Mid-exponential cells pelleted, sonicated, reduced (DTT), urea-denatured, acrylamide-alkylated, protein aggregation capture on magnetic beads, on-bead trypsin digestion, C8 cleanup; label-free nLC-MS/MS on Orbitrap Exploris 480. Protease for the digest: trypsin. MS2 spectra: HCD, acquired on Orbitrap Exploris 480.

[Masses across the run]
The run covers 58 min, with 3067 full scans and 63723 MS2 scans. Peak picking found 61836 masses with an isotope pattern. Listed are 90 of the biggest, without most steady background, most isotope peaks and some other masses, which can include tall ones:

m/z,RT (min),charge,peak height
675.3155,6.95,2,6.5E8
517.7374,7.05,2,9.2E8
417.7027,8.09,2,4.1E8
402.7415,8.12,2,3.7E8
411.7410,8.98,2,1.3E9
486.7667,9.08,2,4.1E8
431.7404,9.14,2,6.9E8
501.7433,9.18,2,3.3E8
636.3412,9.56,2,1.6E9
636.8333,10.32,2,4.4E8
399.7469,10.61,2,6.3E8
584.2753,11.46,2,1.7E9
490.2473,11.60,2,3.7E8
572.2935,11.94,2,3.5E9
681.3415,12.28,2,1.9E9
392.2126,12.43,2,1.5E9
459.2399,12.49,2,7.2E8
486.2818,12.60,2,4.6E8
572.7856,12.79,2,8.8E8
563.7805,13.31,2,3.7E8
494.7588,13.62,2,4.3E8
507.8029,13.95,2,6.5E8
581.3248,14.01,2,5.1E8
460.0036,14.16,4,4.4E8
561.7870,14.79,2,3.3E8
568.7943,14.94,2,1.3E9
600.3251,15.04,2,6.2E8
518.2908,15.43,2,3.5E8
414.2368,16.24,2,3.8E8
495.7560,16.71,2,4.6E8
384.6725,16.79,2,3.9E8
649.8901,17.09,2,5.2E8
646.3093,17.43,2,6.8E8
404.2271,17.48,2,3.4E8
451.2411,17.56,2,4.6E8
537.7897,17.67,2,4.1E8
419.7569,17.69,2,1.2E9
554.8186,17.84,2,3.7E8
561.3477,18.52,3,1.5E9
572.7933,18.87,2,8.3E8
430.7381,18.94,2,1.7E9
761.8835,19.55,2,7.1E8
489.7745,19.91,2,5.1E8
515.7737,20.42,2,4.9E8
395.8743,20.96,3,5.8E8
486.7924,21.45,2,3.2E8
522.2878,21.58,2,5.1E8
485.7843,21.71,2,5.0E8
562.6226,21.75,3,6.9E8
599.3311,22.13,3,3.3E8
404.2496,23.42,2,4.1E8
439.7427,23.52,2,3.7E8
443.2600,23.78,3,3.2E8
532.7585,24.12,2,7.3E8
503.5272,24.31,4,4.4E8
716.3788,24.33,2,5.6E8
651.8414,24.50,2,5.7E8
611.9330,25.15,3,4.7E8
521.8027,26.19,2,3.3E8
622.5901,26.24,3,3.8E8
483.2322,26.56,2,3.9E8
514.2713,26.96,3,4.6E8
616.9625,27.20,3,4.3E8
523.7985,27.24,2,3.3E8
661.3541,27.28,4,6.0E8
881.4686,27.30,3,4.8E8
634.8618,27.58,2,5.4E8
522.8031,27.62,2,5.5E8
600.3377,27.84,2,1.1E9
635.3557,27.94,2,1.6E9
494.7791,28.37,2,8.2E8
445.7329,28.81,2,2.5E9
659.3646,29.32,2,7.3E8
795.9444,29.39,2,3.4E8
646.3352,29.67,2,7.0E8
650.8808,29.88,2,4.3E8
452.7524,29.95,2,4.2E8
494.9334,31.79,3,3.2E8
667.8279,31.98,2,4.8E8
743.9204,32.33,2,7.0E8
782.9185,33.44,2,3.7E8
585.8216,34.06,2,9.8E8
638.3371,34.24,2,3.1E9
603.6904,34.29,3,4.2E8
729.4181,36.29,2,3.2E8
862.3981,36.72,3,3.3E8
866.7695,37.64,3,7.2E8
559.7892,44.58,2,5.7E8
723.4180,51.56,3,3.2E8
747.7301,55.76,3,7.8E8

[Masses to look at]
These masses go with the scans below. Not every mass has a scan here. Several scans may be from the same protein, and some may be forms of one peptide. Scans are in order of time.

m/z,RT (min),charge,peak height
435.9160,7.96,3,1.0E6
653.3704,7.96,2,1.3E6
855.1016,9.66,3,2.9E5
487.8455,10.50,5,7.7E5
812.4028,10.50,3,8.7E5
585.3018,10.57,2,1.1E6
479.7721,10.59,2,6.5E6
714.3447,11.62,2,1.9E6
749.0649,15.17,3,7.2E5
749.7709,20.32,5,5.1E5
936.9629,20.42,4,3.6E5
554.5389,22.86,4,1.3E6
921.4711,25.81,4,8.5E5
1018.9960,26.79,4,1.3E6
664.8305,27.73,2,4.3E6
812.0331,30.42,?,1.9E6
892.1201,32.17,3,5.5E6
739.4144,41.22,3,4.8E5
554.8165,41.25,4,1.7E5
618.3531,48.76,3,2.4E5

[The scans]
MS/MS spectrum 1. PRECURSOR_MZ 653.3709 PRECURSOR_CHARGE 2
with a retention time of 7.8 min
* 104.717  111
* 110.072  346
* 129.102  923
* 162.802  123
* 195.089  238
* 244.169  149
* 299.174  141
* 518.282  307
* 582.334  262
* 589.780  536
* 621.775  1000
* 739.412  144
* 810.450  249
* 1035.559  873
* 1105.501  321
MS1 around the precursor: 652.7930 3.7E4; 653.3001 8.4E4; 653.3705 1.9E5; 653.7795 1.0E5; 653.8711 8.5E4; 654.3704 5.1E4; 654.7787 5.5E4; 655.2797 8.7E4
Annotation:
518.282	y10++
582.334	y11++
739.412	b8
810.450	y8
1035.559	y10
Ranking:
  AAKPQAATTPPPR - 90%

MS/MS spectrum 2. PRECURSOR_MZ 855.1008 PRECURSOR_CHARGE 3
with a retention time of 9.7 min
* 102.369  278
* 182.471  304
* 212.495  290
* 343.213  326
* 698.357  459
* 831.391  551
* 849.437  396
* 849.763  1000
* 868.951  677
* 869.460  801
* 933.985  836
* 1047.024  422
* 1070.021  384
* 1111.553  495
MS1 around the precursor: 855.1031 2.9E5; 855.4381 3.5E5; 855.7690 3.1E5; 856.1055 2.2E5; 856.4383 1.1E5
Annotation:
343.213	y3
698.357	y6
849.437	precursor-NH3+++
868.951	b15++
869.460	b15++ isotope
Ranking:
  KAARPHLEHQRPAEDEPEEPAR - 60%

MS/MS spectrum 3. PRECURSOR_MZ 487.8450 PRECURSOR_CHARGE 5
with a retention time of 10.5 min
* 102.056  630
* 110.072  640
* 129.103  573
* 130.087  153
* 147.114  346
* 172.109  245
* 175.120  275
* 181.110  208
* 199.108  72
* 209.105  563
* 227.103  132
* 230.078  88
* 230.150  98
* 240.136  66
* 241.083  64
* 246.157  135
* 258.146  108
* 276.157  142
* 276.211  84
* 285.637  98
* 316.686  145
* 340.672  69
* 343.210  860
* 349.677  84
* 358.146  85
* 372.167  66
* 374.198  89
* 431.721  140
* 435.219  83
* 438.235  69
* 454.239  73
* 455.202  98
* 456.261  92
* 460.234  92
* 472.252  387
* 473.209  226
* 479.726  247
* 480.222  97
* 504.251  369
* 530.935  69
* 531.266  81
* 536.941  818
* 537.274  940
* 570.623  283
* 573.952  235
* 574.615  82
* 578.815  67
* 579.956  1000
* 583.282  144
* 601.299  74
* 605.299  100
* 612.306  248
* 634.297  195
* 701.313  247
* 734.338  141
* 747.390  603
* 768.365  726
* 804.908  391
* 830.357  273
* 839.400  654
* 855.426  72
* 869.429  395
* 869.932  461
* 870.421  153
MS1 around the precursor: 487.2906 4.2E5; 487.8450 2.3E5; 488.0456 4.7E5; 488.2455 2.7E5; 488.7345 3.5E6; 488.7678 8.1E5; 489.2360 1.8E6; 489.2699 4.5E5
Annotation:
102.056	immonium E
110.072	immonium H
172.109	y3++
175.120	y1
246.157	y2
258.146	b5-H2O++
340.672	y6-H2O++
343.210	y3
349.677	y6++
454.239	y4-H2O
472.252	y4
536.941	b14+++
537.274	b14+++ isotope
579.956	b15+++
583.282	y5-H2O
601.299	y5
612.306	b16+++
747.390	b13++
804.908	b14++
869.429	b15++
869.932	b15++ isotope
Ranking:
  AARPHLEHQRPAEDEPEEPAR - 90%
Likely co-fragmented peptide: HAYTPMEK [z=2] - y1 147.114, b2 209.105, y2 276.157, b3 372.167, y4 504.251, y5 605.299, b6 701.313, y6 768.365, b7 830.357, y7 839.400

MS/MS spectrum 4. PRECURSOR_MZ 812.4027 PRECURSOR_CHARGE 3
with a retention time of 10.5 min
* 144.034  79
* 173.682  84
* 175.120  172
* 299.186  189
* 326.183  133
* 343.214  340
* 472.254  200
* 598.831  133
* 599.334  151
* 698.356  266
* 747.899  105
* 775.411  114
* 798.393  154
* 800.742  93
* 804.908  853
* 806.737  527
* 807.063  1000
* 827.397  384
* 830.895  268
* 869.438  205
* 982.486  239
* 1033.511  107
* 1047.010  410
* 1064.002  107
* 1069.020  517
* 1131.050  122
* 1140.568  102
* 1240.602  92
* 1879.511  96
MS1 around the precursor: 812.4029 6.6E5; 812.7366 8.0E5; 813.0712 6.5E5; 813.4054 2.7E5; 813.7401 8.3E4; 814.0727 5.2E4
The same neutral mass as scan 3, at another charge and at about the same time. The peaks in common include that scan's b14++, b15++, y1, y3 and y4.
Annotation:
175.120	y1
299.186	b3
326.183	y3-NH3
343.214	y3
472.254	y4
598.831	b10++
599.334	b10++ isotope
698.356	y6
804.908	b14++
806.737	precursor-NH3+++
827.397	y7
830.895	y14++
869.438	b15++
982.486	b17++
1047.010	b18++
1069.020	y18++
1131.050	b20++
Ranking:
  AARPHLEHQRPAEDEPEEPAR - 90%

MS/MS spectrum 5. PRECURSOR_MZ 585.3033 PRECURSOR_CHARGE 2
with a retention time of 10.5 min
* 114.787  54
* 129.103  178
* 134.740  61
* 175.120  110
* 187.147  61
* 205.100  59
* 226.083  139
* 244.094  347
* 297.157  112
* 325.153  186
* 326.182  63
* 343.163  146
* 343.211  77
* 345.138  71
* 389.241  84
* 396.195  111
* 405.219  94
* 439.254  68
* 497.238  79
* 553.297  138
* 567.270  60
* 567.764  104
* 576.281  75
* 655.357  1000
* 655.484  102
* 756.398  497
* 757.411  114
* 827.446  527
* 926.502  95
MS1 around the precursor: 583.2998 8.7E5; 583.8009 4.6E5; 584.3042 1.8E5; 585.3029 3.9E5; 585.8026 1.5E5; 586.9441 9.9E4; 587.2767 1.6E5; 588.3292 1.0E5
Annotation:
175.120	y1
226.083	b2-H2O
244.094	b2
297.157	QPA internal
325.153	b3-H2O
326.182	y3-NH3
343.163	b3
343.211	y3
396.195	b4-H2O
405.219	y8-H2O++
497.238	b5-H2O
655.357	y6
756.398	y7
827.446	y8
Ranking:
  ENVATPSQPAR - 99%

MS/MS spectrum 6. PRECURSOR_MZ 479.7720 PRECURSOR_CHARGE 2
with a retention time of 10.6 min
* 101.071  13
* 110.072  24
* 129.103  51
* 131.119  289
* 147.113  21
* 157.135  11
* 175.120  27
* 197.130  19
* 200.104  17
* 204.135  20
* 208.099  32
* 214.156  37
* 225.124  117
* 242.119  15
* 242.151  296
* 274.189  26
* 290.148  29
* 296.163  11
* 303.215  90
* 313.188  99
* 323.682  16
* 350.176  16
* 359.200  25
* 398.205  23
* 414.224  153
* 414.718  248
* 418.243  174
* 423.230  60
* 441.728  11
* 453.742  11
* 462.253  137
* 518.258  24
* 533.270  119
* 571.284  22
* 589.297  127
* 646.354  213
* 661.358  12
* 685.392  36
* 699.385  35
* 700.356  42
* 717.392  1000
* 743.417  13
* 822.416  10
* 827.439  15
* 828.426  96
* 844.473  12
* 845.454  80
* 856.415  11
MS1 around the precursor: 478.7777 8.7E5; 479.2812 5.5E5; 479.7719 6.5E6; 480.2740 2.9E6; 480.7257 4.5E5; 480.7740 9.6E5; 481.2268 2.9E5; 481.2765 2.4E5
Annotation:
101.071	immonium Q
129.103	y1-H2O
147.113	y1
200.104	QA internal
214.156	a2
225.124	b2-NH3
242.151	b2
296.163	b3-NH3
303.215	y2
313.188	b3
323.682	y5++
359.200	y6++
398.205	b7-NH3++
414.224	y7-H2O++
414.718	y7-NH3++
418.243	y3
423.230	y7++
533.270	y4
646.354	y5
699.385	y6-H2O
717.392	y6
827.439	y7-H2O
828.426	y7-NH3
845.454	y7
Ranking:
  LQALDDRK - 99%

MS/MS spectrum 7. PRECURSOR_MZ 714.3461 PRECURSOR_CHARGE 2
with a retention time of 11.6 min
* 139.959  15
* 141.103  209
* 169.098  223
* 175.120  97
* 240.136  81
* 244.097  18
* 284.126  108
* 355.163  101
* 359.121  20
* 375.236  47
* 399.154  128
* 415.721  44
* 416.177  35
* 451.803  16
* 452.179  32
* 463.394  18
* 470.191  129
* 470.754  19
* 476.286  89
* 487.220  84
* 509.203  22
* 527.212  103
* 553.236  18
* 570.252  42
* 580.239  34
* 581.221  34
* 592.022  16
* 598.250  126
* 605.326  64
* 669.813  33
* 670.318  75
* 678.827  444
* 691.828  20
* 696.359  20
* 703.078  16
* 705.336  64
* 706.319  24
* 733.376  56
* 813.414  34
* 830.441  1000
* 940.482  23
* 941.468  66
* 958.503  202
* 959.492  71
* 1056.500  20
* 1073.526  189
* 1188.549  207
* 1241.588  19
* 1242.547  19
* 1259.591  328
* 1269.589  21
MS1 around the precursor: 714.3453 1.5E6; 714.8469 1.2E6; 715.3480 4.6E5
Annotation:
141.103	a2
169.098	b2
175.120	y1
240.136	b3
284.126	PAD internal
355.163	b4
359.121	DDQ internal
375.236	y3
399.154	PADD internal
415.721	y7++
452.179	b5-H2O
470.191	b5
470.754	y8-H2O++
476.286	y4
527.212	PADDQ internal
570.252	a6
580.239	b6-H2O
581.221	b6-NH3
598.250	b6
605.326	y5
670.318	y12-NH3++
678.827	y12++
705.336	precursor-H2O++
813.414	y7-NH3
830.441	y7
940.482	y8-H2O
941.468	y8-NH3
958.503	y8
1056.500	y9-NH3
1073.526	y9
1188.549	y10
1241.588	y11-H2O
1259.591	y11
Ranking:
  APADDQPQETTVR - 99%

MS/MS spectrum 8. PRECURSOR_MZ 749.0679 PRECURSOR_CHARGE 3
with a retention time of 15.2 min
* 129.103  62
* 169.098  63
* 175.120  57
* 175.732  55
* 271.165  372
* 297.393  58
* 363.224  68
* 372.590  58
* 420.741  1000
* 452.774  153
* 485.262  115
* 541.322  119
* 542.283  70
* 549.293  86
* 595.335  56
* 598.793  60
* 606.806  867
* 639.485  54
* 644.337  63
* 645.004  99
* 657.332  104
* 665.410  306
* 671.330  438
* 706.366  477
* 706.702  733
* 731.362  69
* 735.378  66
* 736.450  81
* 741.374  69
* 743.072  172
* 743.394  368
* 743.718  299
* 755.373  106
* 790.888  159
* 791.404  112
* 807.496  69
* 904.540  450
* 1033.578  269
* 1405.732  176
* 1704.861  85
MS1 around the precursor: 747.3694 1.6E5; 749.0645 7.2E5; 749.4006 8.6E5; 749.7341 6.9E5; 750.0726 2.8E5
Annotation:
129.103	y1-H2O
169.098	PA internal
271.165	b4++
363.224	b6++
420.741	b7++
452.774	y9++
485.262	b8++
541.322	b4
549.293	b9++
595.335	b5-NH3
606.806	b10++
665.410	y6
671.330	b11++
736.450	y7
743.394	precursor-NH3+++
755.373	b13++
790.888	b14++
807.496	y8
904.540	y9
1033.578	y10
1704.861	y16
Ranking:
  RRLDALDEQDEPAAPPRPAK - 99%

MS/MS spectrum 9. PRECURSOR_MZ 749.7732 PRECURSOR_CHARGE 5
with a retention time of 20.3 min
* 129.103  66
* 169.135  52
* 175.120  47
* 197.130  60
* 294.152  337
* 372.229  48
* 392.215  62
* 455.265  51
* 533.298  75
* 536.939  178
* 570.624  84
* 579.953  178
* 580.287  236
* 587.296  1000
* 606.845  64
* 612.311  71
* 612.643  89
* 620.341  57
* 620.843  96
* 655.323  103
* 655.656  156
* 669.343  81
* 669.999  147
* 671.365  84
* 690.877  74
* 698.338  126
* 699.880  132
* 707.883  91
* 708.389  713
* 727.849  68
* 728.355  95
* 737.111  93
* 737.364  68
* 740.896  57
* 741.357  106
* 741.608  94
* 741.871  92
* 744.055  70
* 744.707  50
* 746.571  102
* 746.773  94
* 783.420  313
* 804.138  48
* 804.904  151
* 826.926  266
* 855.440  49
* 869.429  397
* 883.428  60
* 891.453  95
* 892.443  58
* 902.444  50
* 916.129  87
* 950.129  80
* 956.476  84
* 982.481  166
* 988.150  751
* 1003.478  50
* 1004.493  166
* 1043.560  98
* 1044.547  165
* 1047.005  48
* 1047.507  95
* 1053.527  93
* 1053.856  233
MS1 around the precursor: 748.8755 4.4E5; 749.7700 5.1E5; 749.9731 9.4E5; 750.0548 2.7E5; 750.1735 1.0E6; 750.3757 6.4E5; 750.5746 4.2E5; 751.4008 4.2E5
Relative to scan 3, the neutral mass is about 1309.64 Da heavier. The peaks in common include that scan's b14++, b14+++, b15++, b15+++, b16+++ and y1. Moved by the same mass, divided by the ion's charge: that scan's y3++ to 826.926 (y14++ here), y6++ to 1004.493 (y17++ here).
Annotation:
169.135	PV-CO internal
175.120	y1
197.130	PV internal
294.152	y4++
392.215	y6++
533.298	b5
536.939	b14+++
579.953	b15+++
580.287	b15+++ isotope
587.296	y4
612.311	b16+++
612.643	b16+++ isotope
655.323	b17+++
655.656	b17+++ isotope
669.343	y5-NH3
669.999	y17+++
698.338	b18+++
783.420	y6
804.904	b14++
826.926	y14++
869.429	b15++
891.453	y15++
902.444	y23+++
916.129	b24+++
982.481	b17++
988.150	b26+++
1004.493	y17++
1047.005	b18++
1047.507	b18++ isotope
1053.527	b28+++
1053.856	b28+++ isotope
Ranking:
  AARPHLEHQRPAEDEPEEPARETVTDPVPWER - 90%

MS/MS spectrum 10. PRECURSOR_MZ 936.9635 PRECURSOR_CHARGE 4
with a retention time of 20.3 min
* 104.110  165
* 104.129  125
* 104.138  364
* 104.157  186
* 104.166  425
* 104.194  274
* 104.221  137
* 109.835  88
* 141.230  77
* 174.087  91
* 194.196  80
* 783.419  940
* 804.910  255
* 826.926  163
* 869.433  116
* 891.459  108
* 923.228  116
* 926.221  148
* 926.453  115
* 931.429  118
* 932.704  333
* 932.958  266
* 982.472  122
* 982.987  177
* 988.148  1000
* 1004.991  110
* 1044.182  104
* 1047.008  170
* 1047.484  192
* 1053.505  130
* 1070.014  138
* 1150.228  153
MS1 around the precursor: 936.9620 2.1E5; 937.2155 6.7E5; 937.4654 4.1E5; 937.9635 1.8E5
The same neutral mass as scan 9, in a different charge state and at about the same time. Recurring here: that scan's b15++, b17++, b18++, b26+++, b28+++, y6, y14++ and y15++.
Annotation:
783.419	y6
804.910	b14++
826.926	y14++
869.433	b15++
891.459	y15++
932.704	precursor-NH3++++
932.958	precursor-NH3++++ isotope
982.472	b17++
988.148	b26+++
1047.008	b18++
1053.505	b28+++
Ranking:
  AARPHLEHQRPAEDEPEEPARETVTDPVPWER - 60%

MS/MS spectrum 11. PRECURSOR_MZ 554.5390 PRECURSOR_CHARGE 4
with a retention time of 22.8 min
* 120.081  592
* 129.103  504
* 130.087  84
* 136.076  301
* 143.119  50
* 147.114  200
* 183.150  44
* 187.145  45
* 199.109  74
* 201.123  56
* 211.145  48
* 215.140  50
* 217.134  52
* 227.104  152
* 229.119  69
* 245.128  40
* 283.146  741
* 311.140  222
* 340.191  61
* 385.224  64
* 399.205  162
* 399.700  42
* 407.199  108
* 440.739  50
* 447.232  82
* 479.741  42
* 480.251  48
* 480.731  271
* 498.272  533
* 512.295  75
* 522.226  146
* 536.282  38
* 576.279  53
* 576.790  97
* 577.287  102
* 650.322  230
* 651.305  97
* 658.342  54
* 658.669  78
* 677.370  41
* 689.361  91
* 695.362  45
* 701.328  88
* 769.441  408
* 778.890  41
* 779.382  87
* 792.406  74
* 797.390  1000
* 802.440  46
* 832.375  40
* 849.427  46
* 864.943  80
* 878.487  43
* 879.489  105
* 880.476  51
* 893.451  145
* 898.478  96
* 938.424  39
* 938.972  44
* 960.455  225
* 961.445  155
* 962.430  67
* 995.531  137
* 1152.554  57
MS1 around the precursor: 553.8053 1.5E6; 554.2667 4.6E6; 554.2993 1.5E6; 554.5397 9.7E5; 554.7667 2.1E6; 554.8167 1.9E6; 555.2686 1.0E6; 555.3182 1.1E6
Annotation:
120.081	immonium F
129.103	b2++
385.224	b7++
399.205	PPGF internal
576.790	y10++
577.287	y10++ isotope
650.322	y11++
769.441	b7
797.390	y13++
1152.554	y10
Ranking:
  KKNPPGFFFSEGFPVSHHR - 90%
Likely co-fragmented peptide: FYFKDMEK [z=2] - y1 147.114, b2 311.140, y3 407.199, y4 522.226, b6 832.375, y7 960.455

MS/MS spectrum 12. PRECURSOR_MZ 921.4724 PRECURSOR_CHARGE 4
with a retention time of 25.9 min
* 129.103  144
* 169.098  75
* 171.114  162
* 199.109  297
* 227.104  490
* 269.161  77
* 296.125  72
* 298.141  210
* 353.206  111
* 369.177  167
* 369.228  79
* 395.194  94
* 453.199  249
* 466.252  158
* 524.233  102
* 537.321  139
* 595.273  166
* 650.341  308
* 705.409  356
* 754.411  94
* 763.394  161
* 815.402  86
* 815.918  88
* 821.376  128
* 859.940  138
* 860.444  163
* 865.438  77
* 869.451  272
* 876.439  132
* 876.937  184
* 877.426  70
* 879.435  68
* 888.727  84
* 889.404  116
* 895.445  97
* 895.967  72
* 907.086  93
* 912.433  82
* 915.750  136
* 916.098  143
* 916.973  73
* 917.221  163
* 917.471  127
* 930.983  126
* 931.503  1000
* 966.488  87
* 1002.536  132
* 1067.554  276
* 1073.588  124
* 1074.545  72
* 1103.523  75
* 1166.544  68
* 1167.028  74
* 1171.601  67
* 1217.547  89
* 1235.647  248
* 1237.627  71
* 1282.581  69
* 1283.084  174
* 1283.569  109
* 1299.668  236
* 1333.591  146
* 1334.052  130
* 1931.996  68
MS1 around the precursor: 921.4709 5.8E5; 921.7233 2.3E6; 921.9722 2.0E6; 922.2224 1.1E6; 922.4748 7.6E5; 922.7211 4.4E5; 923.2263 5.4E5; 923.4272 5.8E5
Annotation:
169.098	PA internal
171.114	GL internal
199.109	PT internal
227.104	PE internal
269.161	y5++
298.141	APE internal
353.206	y7++
369.177	AAPE internal
369.228	y3
395.194	PAPE internal
453.199	PEPE internal
466.252	y9++
524.233	PEPEA internal
537.321	y5
595.273	PEPEAA internal
650.341	y13++
705.409	y7
754.411	b7
763.394	y15++
815.402	b16-H2O++
815.918	b16-NH3++
859.940	b17++
860.444	b17++ isotope
869.451	b8
876.439	y17++
876.937	y17++ isotope
895.445	b18++
916.973	precursor-H2O++++
917.221	precursor-NH3++++
917.471	precursor-NH3++++ isotope
930.983	b19++
931.503	y9
966.488	b9
1002.536	y10
1067.554	b10
1073.588	y11
1235.647	b12
1299.668	y13
1931.996	b20
Ranking:
  ARVEQGLDPTPAPESVAAAAPEPEPEAAPEPAPAPPR - 90%

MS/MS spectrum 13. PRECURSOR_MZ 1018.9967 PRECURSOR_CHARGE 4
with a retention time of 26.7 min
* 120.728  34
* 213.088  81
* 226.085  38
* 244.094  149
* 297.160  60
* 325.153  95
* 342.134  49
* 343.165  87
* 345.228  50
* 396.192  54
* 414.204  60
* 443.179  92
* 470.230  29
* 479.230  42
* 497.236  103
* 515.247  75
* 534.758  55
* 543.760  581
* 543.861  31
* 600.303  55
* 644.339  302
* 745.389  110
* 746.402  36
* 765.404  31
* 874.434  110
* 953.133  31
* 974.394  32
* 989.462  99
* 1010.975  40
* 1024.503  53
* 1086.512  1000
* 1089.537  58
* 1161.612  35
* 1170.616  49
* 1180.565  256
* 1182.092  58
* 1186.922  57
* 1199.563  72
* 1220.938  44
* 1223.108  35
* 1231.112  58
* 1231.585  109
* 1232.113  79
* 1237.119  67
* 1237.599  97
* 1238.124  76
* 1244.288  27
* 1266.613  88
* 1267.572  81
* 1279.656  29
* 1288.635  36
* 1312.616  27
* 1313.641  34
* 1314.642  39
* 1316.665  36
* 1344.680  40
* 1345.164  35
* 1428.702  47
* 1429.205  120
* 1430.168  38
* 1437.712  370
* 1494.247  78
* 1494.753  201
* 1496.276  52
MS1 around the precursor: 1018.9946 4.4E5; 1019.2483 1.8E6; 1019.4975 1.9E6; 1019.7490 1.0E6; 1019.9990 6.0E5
Annotation:
213.088	PD internal
226.085	b2-H2O
244.094	b2
297.160	QPA internal
325.153	b3-H2O
342.134	EPD internal
343.165	b3
345.228	y3
396.192	b4-H2O
414.204	b4
443.179	PDET internal
470.230	PSDVA internal
497.236	b5-H2O
515.247	b5
534.758	y10-H2O++
543.760	y10++
600.303	y11++
644.339	y6
745.389	y7
765.404	b15-NH3++
874.434	y8
989.462	y9
1086.512	y10
1186.922	y33+++
1199.563	y22++
1244.288	y35+++
1279.656	b12
1314.642	y12
1344.680	b25++
1428.702	b27-H2O++
1429.205	b27-NH3++
1437.712	b27++
1494.247	b28++
1494.753	b28++ isotope
Ranking:
  ENVATPSQPARQPGLEPKPEPDFSDADIPDETPSDVAR - 90%

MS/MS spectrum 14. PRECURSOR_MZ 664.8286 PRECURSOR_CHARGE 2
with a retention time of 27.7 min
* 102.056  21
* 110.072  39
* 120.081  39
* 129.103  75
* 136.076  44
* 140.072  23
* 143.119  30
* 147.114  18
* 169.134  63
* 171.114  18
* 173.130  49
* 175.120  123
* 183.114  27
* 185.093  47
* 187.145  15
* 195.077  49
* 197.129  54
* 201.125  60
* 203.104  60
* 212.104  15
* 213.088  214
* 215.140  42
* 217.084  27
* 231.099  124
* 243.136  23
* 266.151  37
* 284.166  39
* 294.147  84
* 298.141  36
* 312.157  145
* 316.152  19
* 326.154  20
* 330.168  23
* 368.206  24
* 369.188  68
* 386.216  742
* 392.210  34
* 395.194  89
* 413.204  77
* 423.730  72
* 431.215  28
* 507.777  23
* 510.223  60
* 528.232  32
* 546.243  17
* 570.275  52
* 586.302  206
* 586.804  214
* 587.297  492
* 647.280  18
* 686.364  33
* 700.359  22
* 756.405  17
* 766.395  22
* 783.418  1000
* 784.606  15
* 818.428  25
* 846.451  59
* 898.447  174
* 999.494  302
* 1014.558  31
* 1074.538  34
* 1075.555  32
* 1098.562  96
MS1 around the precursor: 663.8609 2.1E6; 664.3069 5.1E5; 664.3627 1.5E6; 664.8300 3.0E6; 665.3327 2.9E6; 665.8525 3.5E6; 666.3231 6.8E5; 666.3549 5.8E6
Compared with scan 9, the neutral mass is about 2416.19 Da lighter. Recurring here: scan 9's y1, y4, y6 and y6++.
Annotation:
102.056	a1
169.134	PV-CO internal
173.130	TV-CO internal
175.120	y1
183.114	TV-H2O internal
197.129	PV internal
201.125	TV internal
203.104	a2
213.088	b2-H2O
217.084	TD internal
231.099	b2
298.141	VTD-H2O internal
312.157	b3-H2O
316.152	VTD internal
330.168	b3
392.210	y6++
413.204	b4-H2O
431.215	b4
528.232	b5-H2O
546.243	b5
570.275	y4-NH3
587.297	y4
686.364	y5
766.395	y6-NH3
783.418	y6
898.447	y7
999.494	y8
1098.562	y9
Ranking:
  ETVTDPVPWER - 99%

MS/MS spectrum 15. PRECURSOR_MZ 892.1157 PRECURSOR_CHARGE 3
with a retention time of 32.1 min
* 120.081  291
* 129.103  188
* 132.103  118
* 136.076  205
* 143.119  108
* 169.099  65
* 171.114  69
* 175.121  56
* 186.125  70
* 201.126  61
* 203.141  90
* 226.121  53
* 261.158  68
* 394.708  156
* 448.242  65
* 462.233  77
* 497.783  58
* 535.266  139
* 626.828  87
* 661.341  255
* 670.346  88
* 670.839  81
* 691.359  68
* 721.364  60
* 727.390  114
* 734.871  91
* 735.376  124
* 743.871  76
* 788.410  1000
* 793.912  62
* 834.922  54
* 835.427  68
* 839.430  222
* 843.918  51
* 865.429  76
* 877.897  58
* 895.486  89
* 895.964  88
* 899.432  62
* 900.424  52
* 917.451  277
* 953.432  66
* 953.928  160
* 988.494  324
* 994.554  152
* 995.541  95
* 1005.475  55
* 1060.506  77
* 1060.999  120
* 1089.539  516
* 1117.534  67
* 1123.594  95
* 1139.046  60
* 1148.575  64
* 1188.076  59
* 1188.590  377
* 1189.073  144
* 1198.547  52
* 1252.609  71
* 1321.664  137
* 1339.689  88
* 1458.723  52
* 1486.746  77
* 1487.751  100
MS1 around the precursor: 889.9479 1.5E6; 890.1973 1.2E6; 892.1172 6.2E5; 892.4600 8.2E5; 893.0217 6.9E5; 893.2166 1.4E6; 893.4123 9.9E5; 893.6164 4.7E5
Annotation:
120.081	immonium F
143.119	AV-CO internal
169.099	PA internal
171.114	AV internal
175.121	y1
201.126	VT internal
226.121	PQ internal
394.708	y7++
448.242	b8++
497.783	b9++
535.266	y4
626.828	b11++
661.341	b12-H2O++
670.346	b12++
691.359	y6
727.390	b6
734.871	b13-H2O++
735.376	b13-H2O++ isotope
743.871	b13++
788.410	y7
834.922	b15-H2O++
835.427	b15-NH3++
843.918	b15++
895.486	b8
899.432	y8-H2O
900.424	y8-NH3
917.451	y8
988.494	y9
994.554	b9
1089.539	y10
1123.594	b10
1148.575	b22-H2O++
1188.590	y11
1321.664	b12-H2O
1339.689	b12
1486.746	b13
1487.751	b13 isotope
Ranking:
  FRPQPTPAVEESFVTAEPGVSSWR - 99%

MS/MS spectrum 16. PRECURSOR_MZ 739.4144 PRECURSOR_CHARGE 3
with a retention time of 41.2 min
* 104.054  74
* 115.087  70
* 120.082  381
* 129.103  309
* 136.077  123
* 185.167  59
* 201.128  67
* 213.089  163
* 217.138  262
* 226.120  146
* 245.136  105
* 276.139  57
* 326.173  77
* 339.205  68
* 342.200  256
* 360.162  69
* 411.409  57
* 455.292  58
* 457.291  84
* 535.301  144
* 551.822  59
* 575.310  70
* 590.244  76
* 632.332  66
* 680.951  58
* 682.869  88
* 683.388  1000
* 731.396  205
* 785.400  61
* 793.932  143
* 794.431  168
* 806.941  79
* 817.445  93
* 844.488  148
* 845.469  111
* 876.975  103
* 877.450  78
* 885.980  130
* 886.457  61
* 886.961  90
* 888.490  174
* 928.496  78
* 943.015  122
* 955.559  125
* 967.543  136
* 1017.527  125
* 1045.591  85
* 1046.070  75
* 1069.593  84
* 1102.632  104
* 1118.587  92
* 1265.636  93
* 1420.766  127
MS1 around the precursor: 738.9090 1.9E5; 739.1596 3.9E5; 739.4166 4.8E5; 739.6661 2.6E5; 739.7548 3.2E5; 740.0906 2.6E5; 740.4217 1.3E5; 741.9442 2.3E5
Annotation:
120.082	immonium F
129.103	y1-H2O
326.173	PLD internal
339.205	QPL internal
342.200	y6++
457.291	y4
551.822	b9++
683.388	y6
785.400	y14-NH3++
793.932	y14++
794.431	y14++ isotope
806.941	b14-H2O++
955.559	b8
967.543	y9
1102.632	b9
1420.766	b12
Ranking:
  KILFQPLDFFGNLPEGRPK - 90%
Likely co-fragmented peptide: MLYLDKVNPADRPGVTIPQLVDDLAAK [z=4] - y6 632.332, y7 731.396, y8 844.488, y10 1069.593

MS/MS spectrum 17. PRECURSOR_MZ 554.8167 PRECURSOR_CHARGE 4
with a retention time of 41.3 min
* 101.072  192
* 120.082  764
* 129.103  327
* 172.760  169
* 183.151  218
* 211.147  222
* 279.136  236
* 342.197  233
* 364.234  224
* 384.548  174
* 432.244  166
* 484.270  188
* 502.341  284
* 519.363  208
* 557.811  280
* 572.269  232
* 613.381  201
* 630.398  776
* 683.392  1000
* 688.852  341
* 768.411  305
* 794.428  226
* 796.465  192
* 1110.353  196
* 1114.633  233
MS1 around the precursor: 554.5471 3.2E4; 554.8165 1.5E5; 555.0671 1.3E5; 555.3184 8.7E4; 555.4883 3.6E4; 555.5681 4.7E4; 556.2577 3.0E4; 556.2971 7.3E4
Annotation:
101.072	immonium Q
120.082	immonium F
129.103	y1-H2O
183.151	PL-CO internal
211.147	PL internal
342.197	y6++
364.234	b6++
484.270	y9++
502.341	b4
557.811	y10++
613.381	b5-NH3
630.398	b5
683.392	y6
688.852	y12++
796.465	y7
Ranking:
  KILFQPLDFFGNLPEGRPK - 90%

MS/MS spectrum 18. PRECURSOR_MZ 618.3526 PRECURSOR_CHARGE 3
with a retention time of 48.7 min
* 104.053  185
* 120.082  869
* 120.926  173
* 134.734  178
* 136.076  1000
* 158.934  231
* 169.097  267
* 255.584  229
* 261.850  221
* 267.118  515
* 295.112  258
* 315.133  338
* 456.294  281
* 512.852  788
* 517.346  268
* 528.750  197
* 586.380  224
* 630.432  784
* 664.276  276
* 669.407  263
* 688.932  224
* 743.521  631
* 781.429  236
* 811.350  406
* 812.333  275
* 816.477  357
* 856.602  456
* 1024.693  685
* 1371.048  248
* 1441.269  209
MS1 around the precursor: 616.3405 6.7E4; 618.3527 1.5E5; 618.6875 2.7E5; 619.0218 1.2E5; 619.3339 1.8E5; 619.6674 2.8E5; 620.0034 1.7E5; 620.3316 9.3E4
Annotation:
120.082	immonium F
136.076	immonium Y
169.097	PA internal
315.133	b3
512.852	y9++
517.346	y4
586.380	y10++
630.432	y5
664.276	b6-H2O
743.521	y6
811.350	b7-H2O
812.333	b7-NH3
856.602	y7
1024.693	y9
Ranking:
  QDAYGFFPALILTLRK - 90%

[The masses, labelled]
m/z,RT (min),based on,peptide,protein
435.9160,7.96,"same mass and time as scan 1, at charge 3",AAKPQAATTPPPR,Yip1 domain-containing protein (A0A4P6HQN7)
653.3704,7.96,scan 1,AAKPQAATTPPPR,Yip1 domain-containing protein (A0A4P6HQN7)
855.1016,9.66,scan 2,KAARPHLEHQRPAEDEPEEPAR (uncertain),"Yip1 domain-containing protein (A0A4P6HQN7), if the peptide is right"
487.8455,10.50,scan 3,AARPHLEHQRPAEDEPEEPAR,Yip1 domain-containing protein (A0A4P6HQN7)
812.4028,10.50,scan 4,AARPHLEHQRPAEDEPEEPAR,Yip1 domain-containing protein (A0A4P6HQN7)
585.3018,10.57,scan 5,ENVATPSQPAR,Yip1 domain-containing protein (A0A4P6HQN7)
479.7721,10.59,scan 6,LQALDDRK,Yip1 domain-containing protein (A0A4P6HQN7)
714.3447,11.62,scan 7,APADDQPQETTVR,Yip1 domain-containing protein (A0A4P6HQN7)
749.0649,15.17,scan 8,RRLDALDEQDEPAAPPRPAK,Yip1 domain-containing protein (A0A4P6HQN7)
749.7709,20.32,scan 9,AARPHLEHQRPAEDEPEEPARETVTDPVPWER,Yip1 domain-containing protein (A0A4P6HQN7)
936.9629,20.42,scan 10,AARPHLEHQRPAEDEPEEPARETVTDPVPWER (uncertain),"Yip1 domain-containing protein (A0A4P6HQN7), if the peptide is right"
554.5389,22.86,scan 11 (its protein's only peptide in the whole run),KKNPPGFFFSEGFPVSHHR,site-specific DNA-methyltransferase (cytosine-N(4)-specific) (A0A1M6JEW1) (rests on one peptide)
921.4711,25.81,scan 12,ARVEQGLDPTPAPESVAAAAPEPEPEAAPEPAPAPPR,Yip1 domain-containing protein (A0A4P6HQN7)
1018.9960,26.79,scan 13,ENVATPSQPARQPGLEPKPEPDFSDADIPDETPSDVAR,Yip1 domain-containing protein (A0A4P6HQN7)
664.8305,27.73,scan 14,ETVTDPVPWER,Yip1 domain-containing protein (A0A4P6HQN7)
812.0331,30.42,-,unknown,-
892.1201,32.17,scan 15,FRPQPTPAVEESFVTAEPGVSSWR,Yip1 domain-containing protein (A0A4P6HQN7)
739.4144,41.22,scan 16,KILFQPLDFFGNLPEGRPK,Yip1 domain-containing protein (A0A4P6HQN7)
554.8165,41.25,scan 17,KILFQPLDFFGNLPEGRPK,Yip1 domain-containing protein (A0A4P6HQN7)
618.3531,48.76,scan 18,QDAYGFFPALILTLRK,Yip1 domain-containing protein (A0A4P6HQN7)

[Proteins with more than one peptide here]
- Scans 1, 3, 4, 5, 6, 7, 8, 9, 12, 13, 14, 15, 16, 17 and 18: 13 peptides of Yip1 domain-containing protein (C3Y92_18430, A0A4P6HQN7, Solidesulfovibrio carbinolicus). These scans cover residues 38-61, 153-172, 185-222, 226-275, 303-315 and 326-399 of its 563 residues. Scans 2 and 10 may belong here too.